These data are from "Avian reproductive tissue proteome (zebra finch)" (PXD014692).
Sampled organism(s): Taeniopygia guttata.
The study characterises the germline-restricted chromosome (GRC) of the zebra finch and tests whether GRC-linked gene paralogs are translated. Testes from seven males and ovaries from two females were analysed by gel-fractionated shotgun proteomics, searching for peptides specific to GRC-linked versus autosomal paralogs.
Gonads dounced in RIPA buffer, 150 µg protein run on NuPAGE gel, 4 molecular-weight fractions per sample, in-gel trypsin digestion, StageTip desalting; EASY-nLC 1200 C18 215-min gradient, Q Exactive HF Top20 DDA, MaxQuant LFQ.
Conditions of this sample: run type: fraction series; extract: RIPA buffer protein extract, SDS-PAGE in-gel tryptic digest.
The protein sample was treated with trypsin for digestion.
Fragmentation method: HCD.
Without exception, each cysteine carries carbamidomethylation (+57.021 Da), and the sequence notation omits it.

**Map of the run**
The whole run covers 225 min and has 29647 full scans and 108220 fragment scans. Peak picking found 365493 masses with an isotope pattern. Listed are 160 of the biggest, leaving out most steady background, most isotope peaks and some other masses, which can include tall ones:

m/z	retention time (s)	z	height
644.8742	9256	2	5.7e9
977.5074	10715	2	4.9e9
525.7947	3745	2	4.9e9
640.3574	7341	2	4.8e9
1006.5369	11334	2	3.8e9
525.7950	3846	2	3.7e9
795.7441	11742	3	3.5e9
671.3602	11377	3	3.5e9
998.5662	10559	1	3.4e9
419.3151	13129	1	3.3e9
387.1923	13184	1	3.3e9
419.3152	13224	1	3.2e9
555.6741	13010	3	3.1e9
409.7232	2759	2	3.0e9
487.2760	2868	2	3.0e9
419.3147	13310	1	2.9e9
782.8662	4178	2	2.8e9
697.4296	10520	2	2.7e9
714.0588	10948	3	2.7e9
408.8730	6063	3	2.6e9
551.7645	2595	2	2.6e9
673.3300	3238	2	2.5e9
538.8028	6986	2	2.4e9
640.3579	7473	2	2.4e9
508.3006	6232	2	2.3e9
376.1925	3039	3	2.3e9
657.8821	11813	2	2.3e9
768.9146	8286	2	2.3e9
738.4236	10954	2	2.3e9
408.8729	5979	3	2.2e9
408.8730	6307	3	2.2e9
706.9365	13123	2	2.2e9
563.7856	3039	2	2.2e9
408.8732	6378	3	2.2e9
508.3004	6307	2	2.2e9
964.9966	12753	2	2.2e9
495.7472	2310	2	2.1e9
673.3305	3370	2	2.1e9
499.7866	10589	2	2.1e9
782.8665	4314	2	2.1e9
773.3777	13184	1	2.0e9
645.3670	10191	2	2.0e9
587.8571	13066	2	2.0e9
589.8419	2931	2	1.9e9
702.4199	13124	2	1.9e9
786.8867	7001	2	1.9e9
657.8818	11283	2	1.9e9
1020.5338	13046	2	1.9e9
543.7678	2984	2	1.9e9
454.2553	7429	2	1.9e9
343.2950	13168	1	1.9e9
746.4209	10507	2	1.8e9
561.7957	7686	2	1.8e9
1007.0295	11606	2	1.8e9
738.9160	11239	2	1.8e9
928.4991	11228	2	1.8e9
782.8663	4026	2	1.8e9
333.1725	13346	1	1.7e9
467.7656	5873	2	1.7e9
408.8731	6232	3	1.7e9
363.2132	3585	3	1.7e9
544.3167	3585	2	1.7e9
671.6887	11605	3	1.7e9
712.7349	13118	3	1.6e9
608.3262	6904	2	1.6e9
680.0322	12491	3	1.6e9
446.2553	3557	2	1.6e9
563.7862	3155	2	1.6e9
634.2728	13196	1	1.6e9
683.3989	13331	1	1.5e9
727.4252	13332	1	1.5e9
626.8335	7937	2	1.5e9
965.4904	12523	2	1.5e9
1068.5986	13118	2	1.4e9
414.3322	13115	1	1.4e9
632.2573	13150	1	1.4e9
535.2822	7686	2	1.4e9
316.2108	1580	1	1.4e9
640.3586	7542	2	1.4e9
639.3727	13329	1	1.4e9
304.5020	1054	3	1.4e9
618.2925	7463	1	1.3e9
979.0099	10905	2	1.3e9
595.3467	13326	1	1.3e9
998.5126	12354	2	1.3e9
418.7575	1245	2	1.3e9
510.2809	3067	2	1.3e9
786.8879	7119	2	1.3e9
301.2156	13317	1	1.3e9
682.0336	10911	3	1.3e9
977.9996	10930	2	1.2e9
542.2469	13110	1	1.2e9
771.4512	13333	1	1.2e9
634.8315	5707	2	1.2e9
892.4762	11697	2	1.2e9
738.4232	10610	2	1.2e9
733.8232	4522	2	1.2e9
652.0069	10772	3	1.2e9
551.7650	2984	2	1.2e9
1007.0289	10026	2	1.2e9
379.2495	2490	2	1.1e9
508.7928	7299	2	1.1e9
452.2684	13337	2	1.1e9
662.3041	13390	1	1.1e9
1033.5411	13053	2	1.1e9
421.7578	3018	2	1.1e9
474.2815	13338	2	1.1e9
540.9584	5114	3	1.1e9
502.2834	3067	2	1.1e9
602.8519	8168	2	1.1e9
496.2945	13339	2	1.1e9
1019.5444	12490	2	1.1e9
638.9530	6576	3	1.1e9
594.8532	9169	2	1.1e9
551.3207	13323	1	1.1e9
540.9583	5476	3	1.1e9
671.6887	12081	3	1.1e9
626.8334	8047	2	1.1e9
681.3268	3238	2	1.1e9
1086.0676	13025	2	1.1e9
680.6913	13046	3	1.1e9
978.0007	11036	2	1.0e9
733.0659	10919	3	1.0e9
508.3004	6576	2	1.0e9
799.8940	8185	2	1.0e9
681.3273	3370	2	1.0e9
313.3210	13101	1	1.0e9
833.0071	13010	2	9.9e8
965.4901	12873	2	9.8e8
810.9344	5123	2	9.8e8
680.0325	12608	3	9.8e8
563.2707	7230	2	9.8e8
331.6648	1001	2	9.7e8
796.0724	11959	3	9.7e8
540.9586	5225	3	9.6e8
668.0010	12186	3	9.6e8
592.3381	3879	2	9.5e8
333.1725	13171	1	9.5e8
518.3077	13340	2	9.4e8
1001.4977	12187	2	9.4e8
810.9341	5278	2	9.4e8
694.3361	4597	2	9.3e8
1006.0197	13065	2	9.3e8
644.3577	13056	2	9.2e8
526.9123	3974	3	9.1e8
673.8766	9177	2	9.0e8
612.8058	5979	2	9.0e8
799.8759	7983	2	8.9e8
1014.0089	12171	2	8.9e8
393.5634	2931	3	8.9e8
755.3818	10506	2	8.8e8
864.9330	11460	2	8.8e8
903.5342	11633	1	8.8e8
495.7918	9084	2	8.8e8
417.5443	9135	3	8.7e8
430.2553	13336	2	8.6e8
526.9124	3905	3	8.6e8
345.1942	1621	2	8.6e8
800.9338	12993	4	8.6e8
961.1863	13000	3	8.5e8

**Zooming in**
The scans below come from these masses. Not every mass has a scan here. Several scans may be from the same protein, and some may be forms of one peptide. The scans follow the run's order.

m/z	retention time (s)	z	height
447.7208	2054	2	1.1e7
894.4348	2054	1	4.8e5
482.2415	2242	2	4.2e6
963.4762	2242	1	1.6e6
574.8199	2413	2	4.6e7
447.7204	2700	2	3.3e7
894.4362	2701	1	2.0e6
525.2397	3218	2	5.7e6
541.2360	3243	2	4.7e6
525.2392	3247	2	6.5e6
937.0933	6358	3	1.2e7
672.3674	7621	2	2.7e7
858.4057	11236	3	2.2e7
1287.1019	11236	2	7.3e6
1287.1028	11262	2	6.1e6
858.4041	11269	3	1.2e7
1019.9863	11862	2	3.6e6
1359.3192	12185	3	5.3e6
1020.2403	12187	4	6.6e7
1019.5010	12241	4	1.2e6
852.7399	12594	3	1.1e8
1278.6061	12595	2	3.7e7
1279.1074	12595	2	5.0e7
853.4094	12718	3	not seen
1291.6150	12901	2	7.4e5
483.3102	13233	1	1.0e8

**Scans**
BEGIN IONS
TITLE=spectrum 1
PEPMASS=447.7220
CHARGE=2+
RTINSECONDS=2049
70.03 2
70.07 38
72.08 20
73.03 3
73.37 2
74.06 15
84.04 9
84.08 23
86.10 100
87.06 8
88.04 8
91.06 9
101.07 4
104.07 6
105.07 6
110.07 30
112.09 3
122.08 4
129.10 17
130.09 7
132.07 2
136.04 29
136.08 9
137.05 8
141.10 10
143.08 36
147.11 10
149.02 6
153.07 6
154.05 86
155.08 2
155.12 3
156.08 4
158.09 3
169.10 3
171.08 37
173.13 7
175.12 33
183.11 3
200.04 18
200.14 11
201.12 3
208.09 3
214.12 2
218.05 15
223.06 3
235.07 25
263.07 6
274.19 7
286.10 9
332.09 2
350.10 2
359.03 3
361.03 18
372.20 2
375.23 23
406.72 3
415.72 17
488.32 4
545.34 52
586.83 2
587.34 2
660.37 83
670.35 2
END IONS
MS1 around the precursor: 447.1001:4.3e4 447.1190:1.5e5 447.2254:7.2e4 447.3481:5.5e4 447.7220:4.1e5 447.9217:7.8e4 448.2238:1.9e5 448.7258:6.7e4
Matched peaks: 175.12 is y1+ | 274.19 is y2+ | 375.23 is y3+ | 488.32 is y4+ | 545.34 is y5+ | 660.37 is y6+ | 235.07 is b2+ | 350.10 is b3+ | 158.09 is y1-NH3+ | 171.08 is b2-CH4SO+ | 286.10 is b3-CH4SO+ | 332.09 is b3-H2O+ | 415.72 is prec-CH4SO++ | 72.08 is V immonium | 74.06 is T immonium | 86.10 is L/I immonium | 88.04 is D immonium | 112.09 is R-NH3 immonium
Peptide: SM(+15.99)DGLTVR [99%]

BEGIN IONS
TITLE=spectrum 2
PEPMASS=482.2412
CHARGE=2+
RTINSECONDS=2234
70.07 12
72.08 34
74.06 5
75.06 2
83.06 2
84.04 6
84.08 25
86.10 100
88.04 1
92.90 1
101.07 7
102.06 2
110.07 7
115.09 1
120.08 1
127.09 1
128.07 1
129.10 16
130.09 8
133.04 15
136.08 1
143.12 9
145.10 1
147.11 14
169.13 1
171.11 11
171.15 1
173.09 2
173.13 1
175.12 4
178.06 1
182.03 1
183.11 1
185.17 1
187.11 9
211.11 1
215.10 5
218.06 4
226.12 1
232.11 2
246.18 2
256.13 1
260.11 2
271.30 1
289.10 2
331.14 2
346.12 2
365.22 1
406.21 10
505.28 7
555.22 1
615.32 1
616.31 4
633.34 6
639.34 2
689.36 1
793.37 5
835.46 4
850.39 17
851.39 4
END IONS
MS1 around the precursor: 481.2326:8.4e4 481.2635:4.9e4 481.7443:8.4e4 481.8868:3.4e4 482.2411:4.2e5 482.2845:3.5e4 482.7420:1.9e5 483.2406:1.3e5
Matched peaks: 147.11 is y1+ | 246.18 is y2+ | 406.21 is y3+ | 505.28 is y4+ | 633.34 is y5+ | 793.37 is y6+ | 850.39 is y7+ | 171.11 is b2+ | 331.14 is b3+ | 129.10 is y1-H2O+ | 130.09 is y1-NH3+ | 616.31 is y5-NH3+ | 143.12 is a2+ | 218.06 is GC internal | 232.11 is VC-CO internal | 260.11 is VC internal | 289.10 is CQ internal | 346.12 is GCQ internal | 72.08 is V immonium | 84.04 is Q-NH3 immonium | 84.08 is K-NH3 immonium | 86.10 is L/I immonium | 101.07 is Q immonium | 133.04 is C(cam) immonium
Peptide: LGCQVCVK [99%]

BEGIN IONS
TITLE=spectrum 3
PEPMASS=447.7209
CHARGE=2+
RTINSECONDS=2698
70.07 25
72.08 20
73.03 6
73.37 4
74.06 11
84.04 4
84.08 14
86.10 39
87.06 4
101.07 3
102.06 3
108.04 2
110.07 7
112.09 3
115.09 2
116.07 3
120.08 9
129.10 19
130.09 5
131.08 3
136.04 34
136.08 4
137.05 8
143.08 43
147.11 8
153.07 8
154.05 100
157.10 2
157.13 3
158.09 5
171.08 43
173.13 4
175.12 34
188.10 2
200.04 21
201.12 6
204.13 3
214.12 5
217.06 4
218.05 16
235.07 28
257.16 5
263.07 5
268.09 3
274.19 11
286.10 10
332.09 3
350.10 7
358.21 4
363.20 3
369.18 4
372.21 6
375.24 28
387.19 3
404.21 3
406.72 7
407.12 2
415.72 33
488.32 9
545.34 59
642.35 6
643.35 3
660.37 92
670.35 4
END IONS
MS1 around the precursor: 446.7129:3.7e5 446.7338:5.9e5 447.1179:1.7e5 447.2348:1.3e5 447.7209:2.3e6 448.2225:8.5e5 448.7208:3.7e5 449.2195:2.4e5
Same precursor as scan 1, but 11 min later. Shared peaks include that scan's b2+, b3+, y1+, y2+, y3+, y4+, y5+ and y6+.
Matched peaks: 175.12 is y1+ | 274.19 is y2+ | 375.24 is y3+ | 488.32 is y4+ | 545.34 is y5+ | 660.37 is y6+ | 404.21 is y7++ | 235.07 is b2+ | 350.10 is b3+ | 407.12 is b4+ | 158.09 is y1-NH3+ | 257.16 is y2-NH3+ | 358.21 is y3-NH3+ | 642.35 is y6-H2O+ | 643.35 is y6-NH3+ | 372.21 is y7-CH4SO++ | 171.08 is b2-CH4SO+ | 217.06 is b2-H2O+ | 286.10 is b3-CH4SO+ | 332.09 is b3-H2O+ | 415.72 is prec-CH4SO++ | 173.13 is TV-CO internal | 201.12 is TV internal | 263.07 is M(+15.99)D internal | 387.19 is DGLT internal | 72.08 is V immonium | 74.06 is T immonium | 86.10 is L/I immonium | 112.09 is R-NH3 immonium
Peptide: SM(+15.99)DGLTVR [99%]

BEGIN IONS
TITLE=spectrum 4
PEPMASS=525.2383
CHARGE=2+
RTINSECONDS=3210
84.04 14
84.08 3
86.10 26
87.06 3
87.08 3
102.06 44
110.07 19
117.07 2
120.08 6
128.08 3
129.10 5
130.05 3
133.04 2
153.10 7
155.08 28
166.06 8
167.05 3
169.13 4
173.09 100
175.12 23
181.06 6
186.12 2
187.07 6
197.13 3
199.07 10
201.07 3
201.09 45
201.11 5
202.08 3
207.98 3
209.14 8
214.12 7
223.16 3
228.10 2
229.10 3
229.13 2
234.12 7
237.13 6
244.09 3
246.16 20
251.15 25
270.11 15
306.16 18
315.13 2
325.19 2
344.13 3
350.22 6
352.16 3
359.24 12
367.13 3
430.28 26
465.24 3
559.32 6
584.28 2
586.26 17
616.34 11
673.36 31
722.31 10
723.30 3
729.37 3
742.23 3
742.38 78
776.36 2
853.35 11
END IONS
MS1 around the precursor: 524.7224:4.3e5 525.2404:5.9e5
Matched peaks: 175.12 is y1+ | 306.16 is y2+ | 722.31 is y6+ | 853.35 is y7+ | 197.13 is b2+ | 169.13 is a2+
Peptide: VPMDVSDMR [90%]

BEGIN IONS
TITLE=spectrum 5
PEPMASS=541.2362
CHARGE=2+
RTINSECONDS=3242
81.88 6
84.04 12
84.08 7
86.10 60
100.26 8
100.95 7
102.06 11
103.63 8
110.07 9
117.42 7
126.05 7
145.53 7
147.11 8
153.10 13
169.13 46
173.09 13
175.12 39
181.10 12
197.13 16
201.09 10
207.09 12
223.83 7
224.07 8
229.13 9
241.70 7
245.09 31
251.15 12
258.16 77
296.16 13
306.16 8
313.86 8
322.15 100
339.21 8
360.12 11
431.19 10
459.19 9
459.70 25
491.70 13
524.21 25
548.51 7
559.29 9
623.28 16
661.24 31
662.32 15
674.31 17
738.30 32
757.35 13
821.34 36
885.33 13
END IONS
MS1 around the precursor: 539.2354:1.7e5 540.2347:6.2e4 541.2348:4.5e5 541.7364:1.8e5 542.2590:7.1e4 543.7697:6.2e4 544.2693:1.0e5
Compared with scan 4, this peptide measures about 32.00 Da heavier. Shared peaks include that scan's b2+ and y1+. Shifted by that mass: that scan's y7+ to 885.33.
Matched peaks: 175.12 is y1+ | 322.15 is y2+ | 524.21 is y4+ | 623.28 is y5+ | 738.30 is y6+ | 885.33 is y7+ | 491.70 is y8++ | 197.13 is b2+ | 459.19 is b4+ | 258.16 is y2-CH4SO+ | 674.31 is y6-CH4SO+ | 821.34 is y7-CH4SO+ | 459.70 is y8-CH4SO++ | 169.13 is a2+ | 431.19 is a4+ | 360.12 is PM(+15.99)D internal
Peptide: VPM(+15.99)DVSDM(+15.99)R [99%]

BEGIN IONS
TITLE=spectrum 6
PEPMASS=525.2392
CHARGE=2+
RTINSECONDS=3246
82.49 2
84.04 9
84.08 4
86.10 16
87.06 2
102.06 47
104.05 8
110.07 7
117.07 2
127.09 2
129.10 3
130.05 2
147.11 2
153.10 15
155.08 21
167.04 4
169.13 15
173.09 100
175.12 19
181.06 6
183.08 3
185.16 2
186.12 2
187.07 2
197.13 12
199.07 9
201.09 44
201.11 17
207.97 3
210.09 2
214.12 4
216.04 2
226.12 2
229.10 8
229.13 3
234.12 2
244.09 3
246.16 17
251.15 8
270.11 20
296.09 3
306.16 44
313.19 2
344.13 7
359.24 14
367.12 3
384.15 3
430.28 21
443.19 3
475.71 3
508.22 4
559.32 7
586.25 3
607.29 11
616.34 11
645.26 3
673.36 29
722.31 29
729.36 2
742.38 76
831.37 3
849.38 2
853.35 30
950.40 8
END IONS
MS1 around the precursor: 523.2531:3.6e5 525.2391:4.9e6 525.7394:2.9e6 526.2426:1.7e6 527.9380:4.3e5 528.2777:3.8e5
Same precursor as scan 4. Shared peaks include scan 4's b2+, y1+, y2+, y6+ and y7+.
Matched peaks: 175.12 is y1+ | 306.16 is y2+ | 508.22 is y4+ | 607.29 is y5+ | 722.31 is y6+ | 853.35 is y7+ | 950.40 is y8+ | 475.71 is y8++ | 197.13 is b2+ | 443.19 is b4+ | 169.13 is a2+ | 344.13 is PMD internal | 645.26 is PMDVSD internal | 104.05 is M immonium
Peptide: VPMDVSDMR [99%]

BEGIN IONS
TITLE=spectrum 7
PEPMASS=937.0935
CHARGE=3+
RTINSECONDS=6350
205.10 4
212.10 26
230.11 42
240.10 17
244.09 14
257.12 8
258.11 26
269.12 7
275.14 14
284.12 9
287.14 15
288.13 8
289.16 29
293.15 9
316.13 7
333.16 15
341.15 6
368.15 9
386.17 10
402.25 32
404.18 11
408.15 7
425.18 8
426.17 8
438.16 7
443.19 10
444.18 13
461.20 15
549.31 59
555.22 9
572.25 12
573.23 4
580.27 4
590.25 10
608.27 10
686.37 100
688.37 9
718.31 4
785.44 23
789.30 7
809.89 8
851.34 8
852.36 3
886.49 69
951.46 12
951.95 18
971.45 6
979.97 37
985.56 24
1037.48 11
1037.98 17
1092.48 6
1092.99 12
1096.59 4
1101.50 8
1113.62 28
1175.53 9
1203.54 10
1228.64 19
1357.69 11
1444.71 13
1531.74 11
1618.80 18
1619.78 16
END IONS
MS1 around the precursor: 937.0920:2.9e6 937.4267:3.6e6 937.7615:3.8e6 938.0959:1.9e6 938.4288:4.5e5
Matched peaks: 289.16 is y2+ | 402.25 is y3+ | 549.31 is y4+ | 686.37 is y5+ | 785.44 is y6+ | 886.49 is y7+ | 985.56 is y8+ | 1113.62 is y9+ | 1228.64 is y10+ | 1357.69 is y11+ | 1444.71 is y12+ | 1531.74 is y13+ | 1618.80 is y14+ | 809.89 is y14++ | 951.46 is y17++ | 979.97 is y18++ | 1037.48 is y19++ | 1101.50 is y20++ | 1203.54 is y22++ | 404.18 is b4+ | 461.20 is b5+ | 608.27 is b6+ | 851.34 is b8+ | 1096.59 is y9-NH3+ | 971.45 is y18-NH3++ | 1092.99 is y20-NH3++ | 258.11 is b3-H2O+ | 386.17 is b4-H2O+ | 443.19 is b5-H2O+ | 590.25 is b6-H2O+ | 718.31 is b7-H2O+ | 580.27 is a6+ | 205.10 is GF internal | 212.10 is GPG internal | 230.11 is TQ internal | 244.09 is QD internal | 269.12 is TQG-H2O internal | 284.12 is PGE internal | 287.14 is TQG internal | 333.16 is QGF internal | 341.15 is GPGE internal | 1037.98 is y19++ 13C
Peptide: SSTQGFQDGPGESSSEDQVTVHFINR [99%]

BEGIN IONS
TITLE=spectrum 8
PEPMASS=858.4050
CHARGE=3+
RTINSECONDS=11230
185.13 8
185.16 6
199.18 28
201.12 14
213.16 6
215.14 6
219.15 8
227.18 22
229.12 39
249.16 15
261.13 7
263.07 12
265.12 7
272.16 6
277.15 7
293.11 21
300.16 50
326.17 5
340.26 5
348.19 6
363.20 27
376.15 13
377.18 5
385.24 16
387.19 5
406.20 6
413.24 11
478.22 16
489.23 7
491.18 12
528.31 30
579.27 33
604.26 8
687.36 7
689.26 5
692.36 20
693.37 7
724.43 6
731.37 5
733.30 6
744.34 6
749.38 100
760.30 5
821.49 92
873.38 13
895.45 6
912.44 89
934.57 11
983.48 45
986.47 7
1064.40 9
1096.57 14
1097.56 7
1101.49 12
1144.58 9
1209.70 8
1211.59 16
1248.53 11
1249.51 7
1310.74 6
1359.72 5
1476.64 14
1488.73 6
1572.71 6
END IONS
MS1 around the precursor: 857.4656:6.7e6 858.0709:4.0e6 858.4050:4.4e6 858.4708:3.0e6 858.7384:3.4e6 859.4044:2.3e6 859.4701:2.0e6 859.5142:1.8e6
Matched peaks: 363.20 is y3+ | 478.22 is y4+ | 579.27 is y5+ | 692.36 is y6+ | 749.38 is y7+ | 912.44 is y8+ | 983.48 is y9+ | 1096.57 is y10+ | 1211.59 is y11+ | 229.12 is b2+ | 300.16 is b3+ | 413.24 is b4+ | 744.34 is b7+ | 873.38 is b8+ | 986.47 is b9+ | 1101.49 is b10+ | 1248.53 is b11+ | 1476.64 is b13+ | 731.37 is y7-H2O+ | 201.12 is a2+ | 272.16 is a3+ | 385.24 is a4+ | 185.13 is AI internal | 215.14 is LT internal | 261.13 is M(+15.99)L internal | 263.07 is DM(+15.99) internal | 348.19 is LAY internal | 376.15 is LDM(+15.99) internal | 387.19 is DAIS internal | 489.23 is LDM(+15.99)L internal | 491.18 is DM(+15.99)LD internal
Peptide: LDAISDEELDM(+15.99)LDLAYGLTDTSR picked at isotope +1 [99%]

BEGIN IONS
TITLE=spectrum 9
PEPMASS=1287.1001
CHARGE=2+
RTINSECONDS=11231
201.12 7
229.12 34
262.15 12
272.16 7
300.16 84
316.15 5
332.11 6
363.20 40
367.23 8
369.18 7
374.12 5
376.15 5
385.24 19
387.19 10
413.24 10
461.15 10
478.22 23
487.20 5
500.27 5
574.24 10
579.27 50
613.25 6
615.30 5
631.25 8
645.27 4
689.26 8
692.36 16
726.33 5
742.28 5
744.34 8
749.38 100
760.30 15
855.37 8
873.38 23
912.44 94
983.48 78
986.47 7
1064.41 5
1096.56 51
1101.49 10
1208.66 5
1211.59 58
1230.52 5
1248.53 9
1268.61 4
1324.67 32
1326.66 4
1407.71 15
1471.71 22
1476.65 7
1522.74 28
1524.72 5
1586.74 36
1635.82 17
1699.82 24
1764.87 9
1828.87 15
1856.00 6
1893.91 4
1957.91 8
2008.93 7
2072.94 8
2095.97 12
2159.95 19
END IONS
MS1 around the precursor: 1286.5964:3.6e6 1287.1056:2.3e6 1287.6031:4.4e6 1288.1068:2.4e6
Matched peaks: 262.15 is y2+ | 363.20 is y3+ | 478.22 is y4+ | 579.27 is y5+ | 692.36 is y6+ | 749.38 is y7+ | 912.44 is y8+ | 983.48 is y9+ | 1096.56 is y10+ | 1211.59 is y11+ | 1324.67 is y12+ | 1471.71 is y13+ | 1586.74 is y14+ | 1699.82 is y15+ | 1828.87 is y16+ | 1957.91 is y17+ | 2072.94 is y18+ | 2159.95 is y19+ | 229.12 is b2+ | 300.16 is b3+ | 413.24 is b4+ | 500.27 is b5+ | 615.30 is b6+ | 744.34 is b7+ | 873.38 is b8+ | 986.47 is b9+ | 1101.49 is b10+ | 1248.53 is b11+ | 1476.65 is b13+ | 1407.71 is y13-CH4SO+ | 1522.74 is y14-CH4SO+ | 1635.82 is y15-CH4SO+ | 1764.87 is y16-CH4SO+ | 1893.91 is y17-CH4SO+ | 2008.93 is y18-CH4SO+ | 2095.97 is y19-CH4SO+ | 726.33 is b7-H2O+ | 855.37 is b8-H2O+ | 1230.52 is b11-H2O+ | 201.12 is a2+ | 272.16 is a3+ | 385.24 is a4+ | 316.15 is ISD internal | 332.11 is SDE internal | 374.12 is DEE internal | 376.15 is LDM(+15.99) internal | 387.19 is DAIS internal
Peptide: LDAISDEELDM(+15.99)LDLAYGLTDTSR picked at isotope +1 [99%]

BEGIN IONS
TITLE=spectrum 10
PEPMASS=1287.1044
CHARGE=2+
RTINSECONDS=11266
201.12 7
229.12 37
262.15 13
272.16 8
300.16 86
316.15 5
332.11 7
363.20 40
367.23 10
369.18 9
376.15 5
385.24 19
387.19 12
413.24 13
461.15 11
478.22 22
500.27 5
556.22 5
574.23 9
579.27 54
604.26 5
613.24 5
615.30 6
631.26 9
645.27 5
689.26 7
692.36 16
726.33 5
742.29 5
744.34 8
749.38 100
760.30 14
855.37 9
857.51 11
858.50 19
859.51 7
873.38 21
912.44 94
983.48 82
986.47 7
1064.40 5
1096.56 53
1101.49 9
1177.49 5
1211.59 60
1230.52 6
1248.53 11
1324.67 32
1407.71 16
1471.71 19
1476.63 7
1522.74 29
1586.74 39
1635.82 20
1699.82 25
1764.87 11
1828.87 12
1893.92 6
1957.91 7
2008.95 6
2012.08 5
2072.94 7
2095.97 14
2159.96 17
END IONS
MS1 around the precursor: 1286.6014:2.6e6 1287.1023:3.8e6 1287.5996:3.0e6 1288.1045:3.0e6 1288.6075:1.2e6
Matched peaks: 262.15 is y2+ | 363.20 is y3+ | 478.22 is y4+ | 579.27 is y5+ | 692.36 is y6+ | 749.38 is y7+ | 912.44 is y8+ | 983.48 is y9+ | 1096.56 is y10+ | 1211.59 is y11+ | 1324.67 is y12+ | 1471.71 is y13+ | 1586.74 is y14+ | 1699.82 is y15+ | 1828.87 is y16+ | 1957.91 is y17+ | 2072.94 is y18+ | 2159.96 is y19+ | 229.12 is b2+ | 300.16 is b3+ | 413.24 is b4+ | 500.27 is b5+ | 615.30 is b6+ | 744.34 is b7+ | 873.38 is b8+ | 986.47 is b9+ | 1101.49 is b10+ | 1248.53 is b11+ | 1476.63 is b13+ | 1407.71 is y13-CH4SO+ | 1522.74 is y14-CH4SO+ | 1635.82 is y15-CH4SO+ | 1764.87 is y16-CH4SO+ | 1893.92 is y17-CH4SO+ | 2008.95 is y18-CH4SO+ | 2095.97 is y19-CH4SO+ | 726.33 is b7-H2O+ | 855.37 is b8-H2O+ | 1230.52 is b11-H2O+ | 201.12 is a2+ | 272.16 is a3+ | 385.24 is a4+ | 316.15 is ISD internal | 332.11 is SDE internal | 376.15 is LDM(+15.99) internal | 387.19 is DAIS internal | 461.15 is SDEE internal
Peptide: LDAISDEELDM(+15.99)LDLAYGLTDTSR picked at isotope +1 [99%]

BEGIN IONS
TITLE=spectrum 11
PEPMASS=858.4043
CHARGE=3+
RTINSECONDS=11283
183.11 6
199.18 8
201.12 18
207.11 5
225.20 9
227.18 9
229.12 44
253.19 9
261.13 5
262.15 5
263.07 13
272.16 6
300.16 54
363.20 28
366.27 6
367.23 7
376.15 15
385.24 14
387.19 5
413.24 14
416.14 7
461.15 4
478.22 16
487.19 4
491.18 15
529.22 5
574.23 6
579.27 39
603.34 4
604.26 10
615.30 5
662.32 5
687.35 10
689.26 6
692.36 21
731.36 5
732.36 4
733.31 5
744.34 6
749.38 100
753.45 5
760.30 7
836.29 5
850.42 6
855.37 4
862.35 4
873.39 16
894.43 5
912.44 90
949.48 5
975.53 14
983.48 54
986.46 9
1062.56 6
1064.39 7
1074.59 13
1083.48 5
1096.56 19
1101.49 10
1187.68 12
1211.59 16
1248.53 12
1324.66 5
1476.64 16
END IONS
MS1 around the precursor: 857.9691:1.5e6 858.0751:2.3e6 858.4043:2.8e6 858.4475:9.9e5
Matched peaks: 262.15 is y2+ | 363.20 is y3+ | 478.22 is y4+ | 579.27 is y5+ | 692.36 is y6+ | 749.38 is y7+ | 912.44 is y8+ | 983.48 is y9+ | 1096.56 is y10+ | 1211.59 is y11+ | 850.42 is y15++ | 229.12 is b2+ | 300.16 is b3+ | 413.24 is b4+ | 615.30 is b6+ | 744.34 is b7+ | 873.39 is b8+ | 986.46 is b9+ | 1101.49 is b10+ | 1248.53 is b11+ | 1476.64 is b13+ | 731.36 is y7-H2O+ | 732.36 is y7-NH3+ | 894.43 is y8-H2O+ | 855.37 is b8-H2O+ | 1083.48 is b10-H2O+ | 201.12 is a2+ | 272.16 is a3+ | 385.24 is a4+ | 261.13 is M(+15.99)L internal | 263.07 is DM(+15.99) internal | 376.15 is LDM(+15.99) internal | 387.19 is DAIS internal | 461.15 is SDEE internal | 491.18 is DM(+15.99)LD internal
Peptide: LDAISDEELDM(+15.99)LDLAYGLTDTSR picked at isotope +1 [99%]

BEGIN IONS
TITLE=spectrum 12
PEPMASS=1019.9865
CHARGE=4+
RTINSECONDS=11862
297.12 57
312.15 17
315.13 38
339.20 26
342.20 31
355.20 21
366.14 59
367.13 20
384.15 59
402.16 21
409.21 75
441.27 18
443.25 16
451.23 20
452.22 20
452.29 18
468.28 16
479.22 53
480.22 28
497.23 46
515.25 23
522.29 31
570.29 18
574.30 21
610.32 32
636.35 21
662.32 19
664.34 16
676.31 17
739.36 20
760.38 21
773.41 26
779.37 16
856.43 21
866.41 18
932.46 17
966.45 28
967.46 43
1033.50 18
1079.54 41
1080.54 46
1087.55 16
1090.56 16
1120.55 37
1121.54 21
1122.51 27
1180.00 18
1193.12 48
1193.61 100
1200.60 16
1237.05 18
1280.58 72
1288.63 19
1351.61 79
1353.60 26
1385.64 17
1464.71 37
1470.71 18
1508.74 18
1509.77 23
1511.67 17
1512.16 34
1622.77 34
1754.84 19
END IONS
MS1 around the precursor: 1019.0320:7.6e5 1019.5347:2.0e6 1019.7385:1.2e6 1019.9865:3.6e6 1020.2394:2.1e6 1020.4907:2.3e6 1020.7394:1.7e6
Matched peaks: 409.21 is y3+ | 522.29 is y4+ | 932.46 is y7+ | 1033.50 is y8+ | 1120.55 is y9+ | 1280.58 is y10+ | 1351.61 is y11+ | 676.31 is y11++ | 1464.71 is y12+ | 1622.77 is y14+ | 1122.51 is y20++ | 1180.00 is y21++ | 1385.64 is y25++ | 1511.67 is y27++ | 315.13 is b3+ | 402.16 is b4+ | 515.25 is b5+ | 856.43 is b8+ | 297.12 is b3-H2O+ | 384.15 is b4-H2O+ | 497.23 is b5-H2O+ | 610.32 is b6-H2O+ | 739.36 is b7-H2O+ | 1288.63 is b12-H2O+ | 342.20 is LEV internal | 367.13 is N(+0.98)HN internal | 441.27 is LEVV internal | 443.25 is SLLE internal | 451.23 is VVN(+0.98)H internal | 480.22 is N(+0.98)HNL internal | 1512.16 is y27++ 13C
Peptide: EGQSLLEVVVN(+0.98)HNLAIDGFGACEGTLACSTCHLIFDK picked at isotope +1 [45%]; or EGQSLLEVVVNHN(+0.98)LAIDGFGACEGTLACSTCHLIFDK picked at isotope +1 [25%]; or EGQSLLEVVVNHNLAIDGFGACEGTLACSTCHLIFDK picked at isotope +2 [20%]
The extra dalton could be deamidation or an isotope peak.

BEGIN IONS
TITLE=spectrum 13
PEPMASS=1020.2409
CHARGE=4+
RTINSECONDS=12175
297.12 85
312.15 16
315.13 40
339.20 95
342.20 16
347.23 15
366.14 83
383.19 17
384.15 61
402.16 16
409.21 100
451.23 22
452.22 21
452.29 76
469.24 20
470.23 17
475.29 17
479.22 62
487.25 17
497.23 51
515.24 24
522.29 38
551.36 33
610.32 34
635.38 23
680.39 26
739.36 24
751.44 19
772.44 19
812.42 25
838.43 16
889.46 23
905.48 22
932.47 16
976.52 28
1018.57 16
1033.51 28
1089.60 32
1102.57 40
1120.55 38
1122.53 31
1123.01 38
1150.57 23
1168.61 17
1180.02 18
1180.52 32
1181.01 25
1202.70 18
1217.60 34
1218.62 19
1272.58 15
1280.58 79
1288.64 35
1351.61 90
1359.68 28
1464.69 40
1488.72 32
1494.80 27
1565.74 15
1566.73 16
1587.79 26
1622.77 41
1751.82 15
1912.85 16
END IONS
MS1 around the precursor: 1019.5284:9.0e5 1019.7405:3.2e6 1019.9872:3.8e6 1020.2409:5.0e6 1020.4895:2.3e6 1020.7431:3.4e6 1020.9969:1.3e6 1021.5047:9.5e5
Matched peaks: 409.21 is y3+ | 522.29 is y4+ | 635.38 is y5+ | 772.44 is y6+ | 932.47 is y7+ | 1033.51 is y8+ | 1120.55 is y9+ | 1280.58 is y10+ | 1351.61 is y11+ | 1464.69 is y12+ | 1565.74 is y13+ | 1622.77 is y14+ | 1751.82 is y15+ | 1180.02 is y21++ | 315.13 is b3+ | 402.16 is b4+ | 515.24 is b5+ | 1168.61 is b11+ | 297.12 is b3-H2O+ | 384.15 is b4-H2O+ | 497.23 is b5-H2O+ | 610.32 is b6-H2O+ | 739.36 is b7-H2O+ | 838.43 is b8-H2O+ | 1288.64 is b12-NH3+ | 487.25 is a5+ | 342.20 is LEV internal | 1180.52 is y21++ 13C | 1566.73 is y13+ 13C
Peptide: EGQSLLEVVVNHNLAIDGFGACEGTLACSTCHLIFDK picked at isotope +3 [70%]; or EGQSLLEVVVNHN(+0.98)LAIDGFGACEGTLACSTCHLIFDK picked at isotope +2 [15%]; or EGQSLLEVVVN(+0.98)HNLAIDGFGACEGTLACSTCHLIFDK picked at isotope +2 [10%]
The extra dalton could be deamidation or an isotope peak.

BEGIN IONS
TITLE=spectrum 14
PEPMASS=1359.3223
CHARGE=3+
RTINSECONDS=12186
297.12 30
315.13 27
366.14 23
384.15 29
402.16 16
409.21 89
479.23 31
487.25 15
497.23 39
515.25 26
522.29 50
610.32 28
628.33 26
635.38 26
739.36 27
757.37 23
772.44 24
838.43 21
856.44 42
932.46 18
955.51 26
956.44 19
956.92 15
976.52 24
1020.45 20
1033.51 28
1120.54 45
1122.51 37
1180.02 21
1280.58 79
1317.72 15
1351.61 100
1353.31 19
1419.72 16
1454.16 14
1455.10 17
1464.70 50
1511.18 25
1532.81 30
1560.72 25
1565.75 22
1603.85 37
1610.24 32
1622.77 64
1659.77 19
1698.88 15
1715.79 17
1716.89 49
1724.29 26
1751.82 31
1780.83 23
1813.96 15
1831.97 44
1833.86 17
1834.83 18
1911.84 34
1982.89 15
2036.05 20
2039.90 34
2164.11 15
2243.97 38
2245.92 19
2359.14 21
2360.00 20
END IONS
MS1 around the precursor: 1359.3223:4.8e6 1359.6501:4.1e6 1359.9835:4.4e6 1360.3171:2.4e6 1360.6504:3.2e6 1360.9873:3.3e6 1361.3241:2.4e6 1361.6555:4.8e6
Matched peaks: 409.21 is y3+ | 522.29 is y4+ | 635.38 is y5+ | 772.44 is y6+ | 932.46 is y7+ | 1033.51 is y8+ | 1120.54 is y9+ | 1280.58 is y10+ | 1351.61 is y11+ | 1464.70 is y12+ | 1565.75 is y13+ | 1622.77 is y14+ | 1751.82 is y15+ | 1911.84 is y16+ | 1982.89 is y17+ | 2039.90 is y18+ | 1020.45 is y18++ | 2243.97 is y20+ | 1122.51 is y20++ | 1180.02 is y21++ | 1454.16 is y26++ | 1511.18 is y27++ | 1560.72 is y28++ | 1610.24 is y29++ | 1659.77 is y30++ | 1724.29 is y31++ | 1780.83 is y32++ | 315.13 is b3+ | 402.16 is b4+ | 515.25 is b5+ | 628.33 is b6+ | 757.37 is b7+ | 856.44 is b8+ | 955.51 is b9+ | 1419.72 is b13+ | 1532.81 is b14+ | 1603.85 is b15+ | 1831.97 is b17+ | 2036.05 is b19+ | 2164.11 is b21+ | 1833.86 is b34++ | 1715.79 is y31-NH3++ | 297.12 is b3-H2O+ | 384.15 is b4-H2O+ | 497.23 is b5-H2O+ | 610.32 is b6-H2O+ | 739.36 is b7-H2O+ | 838.43 is b8-H2O+ | 1813.96 is b17-H2O+ | 487.25 is a5+ | 1353.31 is prec-NH3+++
Peptide: EGQSLLEVVVNHNLAIDGFGACEGTLACSTCHLIFDK picked at isotope +1 [99%]

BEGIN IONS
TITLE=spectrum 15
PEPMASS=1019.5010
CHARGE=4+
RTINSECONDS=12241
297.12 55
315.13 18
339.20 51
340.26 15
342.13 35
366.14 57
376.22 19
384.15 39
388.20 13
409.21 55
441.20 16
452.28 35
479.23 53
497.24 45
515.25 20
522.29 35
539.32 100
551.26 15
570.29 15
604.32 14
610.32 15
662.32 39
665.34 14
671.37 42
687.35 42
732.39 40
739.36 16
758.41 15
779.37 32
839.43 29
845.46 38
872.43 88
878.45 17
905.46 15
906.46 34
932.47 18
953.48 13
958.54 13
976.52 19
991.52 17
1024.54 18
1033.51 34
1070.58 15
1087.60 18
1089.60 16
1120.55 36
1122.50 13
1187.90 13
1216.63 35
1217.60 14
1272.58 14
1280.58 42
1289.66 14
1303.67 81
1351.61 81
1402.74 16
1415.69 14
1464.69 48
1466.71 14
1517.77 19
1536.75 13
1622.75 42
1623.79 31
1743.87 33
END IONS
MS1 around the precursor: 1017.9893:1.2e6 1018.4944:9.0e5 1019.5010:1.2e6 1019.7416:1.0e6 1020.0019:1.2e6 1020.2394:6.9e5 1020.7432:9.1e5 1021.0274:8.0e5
Matched peaks: 409.21 is y3+ | 522.29 is y4+ | 932.47 is y7+ | 1033.51 is y8+ | 1120.55 is y9+ | 1280.58 is y10+ | 1351.61 is y11+ | 1464.69 is y12+ | 1622.75 is y14+ | 1122.50 is y20++ | 315.13 is b3+ | 515.25 is b5+ | 297.12 is b3-H2O+ | 384.15 is b4-H2O+ | 497.24 is b5-H2O+ | 610.32 is b6-H2O+ | 739.36 is b7-H2O+
Peptide: EGQSLLEVVVNHNLAIDGFGACEGTLACSTCHLIFDK [90%]

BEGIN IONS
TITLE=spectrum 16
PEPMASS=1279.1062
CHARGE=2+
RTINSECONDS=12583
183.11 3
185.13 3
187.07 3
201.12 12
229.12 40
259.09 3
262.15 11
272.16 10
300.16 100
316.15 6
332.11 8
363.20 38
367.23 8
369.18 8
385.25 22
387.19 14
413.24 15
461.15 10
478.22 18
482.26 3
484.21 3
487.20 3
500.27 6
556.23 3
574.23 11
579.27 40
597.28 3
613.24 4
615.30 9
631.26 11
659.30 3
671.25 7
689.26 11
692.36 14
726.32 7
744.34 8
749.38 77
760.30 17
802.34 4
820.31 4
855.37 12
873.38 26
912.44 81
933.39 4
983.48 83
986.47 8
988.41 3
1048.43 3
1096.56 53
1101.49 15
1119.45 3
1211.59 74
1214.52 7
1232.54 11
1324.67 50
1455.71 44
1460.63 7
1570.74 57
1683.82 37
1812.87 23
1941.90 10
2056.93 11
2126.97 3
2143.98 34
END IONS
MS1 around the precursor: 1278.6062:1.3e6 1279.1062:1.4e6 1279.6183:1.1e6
Matched peaks: 262.15 is y2+ | 363.20 is y3+ | 478.22 is y4+ | 579.27 is y5+ | 692.36 is y6+ | 749.38 is y7+ | 912.44 is y8+ | 983.48 is y9+ | 1096.56 is y10+ | 1211.59 is y11+ | 1324.67 is y12+ | 1455.71 is y13+ | 1570.74 is y14+ | 1683.82 is y15+ | 1812.87 is y16+ | 1941.90 is y17+ | 2056.93 is y18+ | 2143.98 is y19+ | 229.12 is b2+ | 300.16 is b3+ | 413.24 is b4+ | 500.27 is b5+ | 615.30 is b6+ | 744.34 is b7+ | 873.38 is b8+ | 986.47 is b9+ | 1101.49 is b10+ | 1232.54 is b11+ | 1460.63 is b13+ | 482.26 is b5-H2O+ | 597.28 is b6-H2O+ | 726.32 is b7-H2O+ | 855.37 is b8-H2O+ | 1214.52 is b11-H2O+ | 201.12 is a2+ | 272.16 is a3+ | 385.25 is a4+ | 185.13 is AI internal | 187.07 is DA internal | 259.09 is EE internal | 316.15 is ISD internal | 332.11 is SDE internal | 387.19 is DAIS internal | 461.15 is SDEE internal | 487.20 is DEEL internal
Peptide: LDAISDEELDMLDLAYGLTDTSR picked at isotope +1 [99%]

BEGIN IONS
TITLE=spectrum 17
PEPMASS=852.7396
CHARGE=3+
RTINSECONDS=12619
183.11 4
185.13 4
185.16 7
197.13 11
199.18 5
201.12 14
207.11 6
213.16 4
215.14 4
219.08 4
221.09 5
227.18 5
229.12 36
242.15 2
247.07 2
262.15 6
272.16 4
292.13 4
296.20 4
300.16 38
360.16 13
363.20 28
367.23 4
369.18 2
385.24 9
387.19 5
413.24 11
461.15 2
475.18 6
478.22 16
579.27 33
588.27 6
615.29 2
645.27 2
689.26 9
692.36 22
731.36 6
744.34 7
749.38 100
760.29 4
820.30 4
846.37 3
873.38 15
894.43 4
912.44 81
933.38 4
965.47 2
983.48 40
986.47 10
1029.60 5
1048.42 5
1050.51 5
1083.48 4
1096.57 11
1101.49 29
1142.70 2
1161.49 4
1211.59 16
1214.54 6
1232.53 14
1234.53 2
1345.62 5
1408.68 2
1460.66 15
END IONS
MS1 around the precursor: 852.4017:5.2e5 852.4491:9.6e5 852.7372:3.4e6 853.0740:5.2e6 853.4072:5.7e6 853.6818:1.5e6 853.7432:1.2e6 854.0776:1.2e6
Matched peaks: 262.15 is y2+ | 363.20 is y3+ | 478.22 is y4+ | 579.27 is y5+ | 692.36 is y6+ | 749.38 is y7+ | 912.44 is y8+ | 983.48 is y9+ | 1096.57 is y10+ | 1211.59 is y11+ | 229.12 is b2+ | 300.16 is b3+ | 413.24 is b4+ | 615.29 is b6+ | 744.34 is b7+ | 873.38 is b8+ | 986.47 is b9+ | 1101.49 is b10+ | 1232.53 is b11+ | 1345.62 is b12+ | 1460.66 is b13+ | 731.36 is y7-H2O+ | 894.43 is y8-H2O+ | 965.47 is y9-H2O+ | 1083.48 is b10-H2O+ | 201.12 is a2+ | 272.16 is a3+ | 385.24 is a4+ | 185.13 is AI internal | 197.13 is LT-H2O internal | 215.14 is LT internal | 219.08 is DM-CO internal | 221.09 is YG internal | 247.07 is DM internal | 292.13 is AYG internal | 360.16 is LDM internal | 387.19 is DAIS internal | 461.15 is SDEE internal | 475.18 is DMLD internal
Peptide: LDAISDEELDMLDLAYGLTDTSR [99%]

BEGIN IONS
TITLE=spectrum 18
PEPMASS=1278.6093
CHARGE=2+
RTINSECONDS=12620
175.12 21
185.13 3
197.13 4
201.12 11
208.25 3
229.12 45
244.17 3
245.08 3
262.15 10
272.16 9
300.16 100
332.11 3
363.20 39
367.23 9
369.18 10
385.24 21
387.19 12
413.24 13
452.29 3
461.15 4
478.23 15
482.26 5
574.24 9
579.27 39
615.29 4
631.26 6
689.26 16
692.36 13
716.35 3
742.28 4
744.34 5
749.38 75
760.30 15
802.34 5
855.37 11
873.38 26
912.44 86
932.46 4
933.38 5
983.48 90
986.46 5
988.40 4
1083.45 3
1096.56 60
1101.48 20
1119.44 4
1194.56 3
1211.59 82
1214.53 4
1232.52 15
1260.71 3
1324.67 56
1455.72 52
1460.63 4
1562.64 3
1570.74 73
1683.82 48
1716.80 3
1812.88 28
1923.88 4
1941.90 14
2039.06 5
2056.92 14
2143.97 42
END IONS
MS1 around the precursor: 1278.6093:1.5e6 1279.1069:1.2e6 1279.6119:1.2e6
The same neutral mass as scan 17, in a different charge state and at about the same time. Recurring here: that scan's y4+, y5+, y6+, y7+, y8+, y9+, y10+ and y11+.
Matched peaks: 175.12 is y1+ | 262.15 is y2+ | 363.20 is y3+ | 478.23 is y4+ | 579.27 is y5+ | 692.36 is y6+ | 749.38 is y7+ | 912.44 is y8+ | 983.48 is y9+ | 1096.56 is y10+ | 1211.59 is y11+ | 1324.67 is y12+ | 1455.72 is y13+ | 1570.74 is y14+ | 1683.82 is y15+ | 1812.88 is y16+ | 1941.90 is y17+ | 2056.92 is y18+ | 2143.97 is y19+ | 229.12 is b2+ | 300.16 is b3+ | 413.24 is b4+ | 615.29 is b6+ | 744.34 is b7+ | 873.38 is b8+ | 986.46 is b9+ | 1101.48 is b10+ | 1232.52 is b11+ | 1460.63 is b13+ | 1194.56 is y11-NH3+ | 1923.88 is y17-H2O+ | 482.26 is b5-H2O+ | 855.37 is b8-H2O+ | 1214.53 is b11-H2O+ | 201.12 is a2+ | 272.16 is a3+ | 385.24 is a4+ | 716.35 is a7+ | 185.13 is AI internal | 245.08 is DE internal | 332.11 is SDE internal | 387.19 is DAIS internal | 461.15 is SDEE internal
Peptide: LDAISDEELDMLDLAYGLTDTSR [99%]

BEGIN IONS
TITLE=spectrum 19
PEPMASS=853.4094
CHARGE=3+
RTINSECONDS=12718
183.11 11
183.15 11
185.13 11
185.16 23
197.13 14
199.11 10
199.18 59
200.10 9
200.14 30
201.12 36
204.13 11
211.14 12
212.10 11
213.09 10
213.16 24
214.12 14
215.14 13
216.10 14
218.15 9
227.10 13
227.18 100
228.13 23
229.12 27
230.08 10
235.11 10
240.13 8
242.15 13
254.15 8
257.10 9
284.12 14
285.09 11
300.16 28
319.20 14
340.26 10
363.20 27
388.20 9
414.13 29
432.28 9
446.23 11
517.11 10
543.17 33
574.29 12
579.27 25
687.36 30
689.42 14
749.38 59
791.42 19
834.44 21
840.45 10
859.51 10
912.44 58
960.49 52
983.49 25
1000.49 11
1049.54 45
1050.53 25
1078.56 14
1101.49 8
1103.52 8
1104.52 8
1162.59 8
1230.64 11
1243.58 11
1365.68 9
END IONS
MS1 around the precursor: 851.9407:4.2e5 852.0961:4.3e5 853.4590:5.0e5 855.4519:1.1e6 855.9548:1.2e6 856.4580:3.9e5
Matched peaks: 363.20 is y3+ | 579.27 is y5+ | 749.38 is y7+ | 912.44 is y8+ | 983.49 is y9+ | 229.12 is b2+ | 300.16 is b3+ | 1101.49 is b10+ | 1078.56 is y10-H2O+ | 201.12 is a2+
Peptide: LDAISDEELDMLDLAYGLTDTSR picked at isotope +2 [90%]

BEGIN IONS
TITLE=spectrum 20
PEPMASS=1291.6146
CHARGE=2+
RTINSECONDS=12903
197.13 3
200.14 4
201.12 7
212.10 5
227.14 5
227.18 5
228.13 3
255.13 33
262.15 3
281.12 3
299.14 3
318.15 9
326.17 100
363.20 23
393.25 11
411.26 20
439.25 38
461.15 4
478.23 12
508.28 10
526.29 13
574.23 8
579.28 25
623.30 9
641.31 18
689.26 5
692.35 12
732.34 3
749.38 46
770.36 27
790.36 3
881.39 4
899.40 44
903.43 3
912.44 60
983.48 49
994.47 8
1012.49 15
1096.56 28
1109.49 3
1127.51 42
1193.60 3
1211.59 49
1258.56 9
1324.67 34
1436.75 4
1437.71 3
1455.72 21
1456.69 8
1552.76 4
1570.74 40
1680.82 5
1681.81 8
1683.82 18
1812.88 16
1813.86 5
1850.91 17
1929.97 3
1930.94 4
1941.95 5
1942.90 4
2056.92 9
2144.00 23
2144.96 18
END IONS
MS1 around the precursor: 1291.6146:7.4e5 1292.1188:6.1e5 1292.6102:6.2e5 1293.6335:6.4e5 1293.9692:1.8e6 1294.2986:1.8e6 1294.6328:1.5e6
Against scan 18, this peptide measures about 26.01 Da heavier. The peaks in common include that scan's y11+, y12+, y13+, y14+, y15+, y16+, y18+ and y19+. Shifted by that mass: that scan's b2+ to 255.13, b3+ to 326.17, b4+ to 439.25, b6+ to 641.31, b7+ to 770.36.
Matched peaks: 262.15 is y2+ | 363.20 is y3+ | 478.23 is y4+ | 579.28 is y5+ | 692.35 is y6+ | 749.38 is y7+ | 912.44 is y8+ | 983.48 is y9+ | 1096.56 is y10+ | 1211.59 is y11+ | 1324.67 is y12+ | 1455.72 is y13+ | 1570.74 is y14+ | 1683.82 is y15+ | 1812.88 is y16+ | 2056.92 is y18+ | 2144.00 is y19+ | 255.13 is b2+ | 326.17 is b3+ | 439.25 is b4+ | 526.29 is b5+ | 641.31 is b6+ | 770.36 is b7+ | 899.40 is b8+ | 1012.49 is b9+ | 1127.51 is b10+ | 1258.56 is b11+ | 732.34 is y7-NH3+ | 1437.71 is y13-H2O+ | 508.28 is b5-H2O+ | 623.30 is b6-H2O+ | 881.39 is b8-H2O+ | 994.47 is b9-H2O+ | 1109.49 is b10-H2O+ | 227.14 is a2+ | 411.26 is a4+ | 201.12 is IS internal | 461.15 is SDEE internal
Peptide: (+26.02)-LDAISDEELDMLDLAYGLTDTSR [90%]

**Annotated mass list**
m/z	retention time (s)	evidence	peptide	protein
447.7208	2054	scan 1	SM(+15.99)DGLTVR	Adrenodoxin-like (A0A674HBA4)
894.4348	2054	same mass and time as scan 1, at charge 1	SM(+15.99)DGLTVR	Adrenodoxin-like (A0A674HBA4)
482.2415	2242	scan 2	LGCQVCVK	Adrenodoxin-like (A0A674HBA4)
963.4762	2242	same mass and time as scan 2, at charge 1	LGCQVCVK	Adrenodoxin-like (A0A674HBA4)
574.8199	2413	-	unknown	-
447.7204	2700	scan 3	SM(+15.99)DGLTVR	Adrenodoxin-like (A0A674HBA4)
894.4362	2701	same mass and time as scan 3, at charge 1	SM(+15.99)DGLTVR	Adrenodoxin-like (A0A674HBA4)
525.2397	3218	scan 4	VPMDVSDMR	Adrenodoxin-like (A0A674HBA4)
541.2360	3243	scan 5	VPM(+15.99)DVSDM(+15.99)R	Adrenodoxin-like (A0A674HBA4)
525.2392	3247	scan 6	VPMDVSDMR	Adrenodoxin-like (A0A674HBA4)
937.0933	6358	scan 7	SSTQGFQDGPGESSSEDQVTVHFINR	Adrenodoxin-like (A0A674HBA4)
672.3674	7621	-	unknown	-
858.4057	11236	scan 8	LDAISDEELDM(+15.99)LDLAYGLTDTSR picked at isotope +1	Adrenodoxin-like (A0A674HBA4)
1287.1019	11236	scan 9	LDAISDEELDM(+15.99)LDLAYGLTDTSR picked at isotope +1	Adrenodoxin-like (A0A674HBA4)
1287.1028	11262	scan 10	LDAISDEELDM(+15.99)LDLAYGLTDTSR picked at isotope +1	Adrenodoxin-like (A0A674HBA4)
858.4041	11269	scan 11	LDAISDEELDM(+15.99)LDLAYGLTDTSR picked at isotope +1	Adrenodoxin-like (A0A674HBA4)
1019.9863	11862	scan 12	EGQSLLEVVVN(+0.98)HNLAIDGFGACEGTLACSTCHLIFDK picked at isotope +1 (uncertain)	Adrenodoxin-like (A0A674HBA4)
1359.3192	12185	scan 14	EGQSLLEVVVNHNLAIDGFGACEGTLACSTCHLIFDK picked at isotope +1	Adrenodoxin-like (A0A674HBA4)
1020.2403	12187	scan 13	EGQSLLEVVVNHNLAIDGFGACEGTLACSTCHLIFDK picked at isotope +3 (uncertain)	Adrenodoxin-like (A0A674HBA4)
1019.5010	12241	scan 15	EGQSLLEVVVNHNLAIDGFGACEGTLACSTCHLIFDK	Adrenodoxin-like (A0A674HBA4)
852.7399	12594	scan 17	LDAISDEELDMLDLAYGLTDTSR	Adrenodoxin-like (A0A674HBA4)
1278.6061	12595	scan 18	LDAISDEELDMLDLAYGLTDTSR	Adrenodoxin-like (A0A674HBA4)
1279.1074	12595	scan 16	LDAISDEELDMLDLAYGLTDTSR picked at isotope +1	Adrenodoxin-like (A0A674HBA4)
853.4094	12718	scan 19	LDAISDEELDMLDLAYGLTDTSR picked at isotope +2	Adrenodoxin-like (A0A674HBA4)
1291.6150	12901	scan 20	(+26.02)-LDAISDEELDMLDLAYGLTDTSR	Adrenodoxin-like (A0A674HBA4)
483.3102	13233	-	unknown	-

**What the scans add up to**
- Scans 1, 2, 3, 4, 5, 6, 7, 8, 9, 10, 11, 12, 13, 14, 15, 16, 17, 18, 19 and 20: 6 peptides of Adrenodoxin-like (LOC100221672, A0A674HBA4). These scans cover residues 46-71, 82-118, 124-154 and 156-172 of its 183 residues.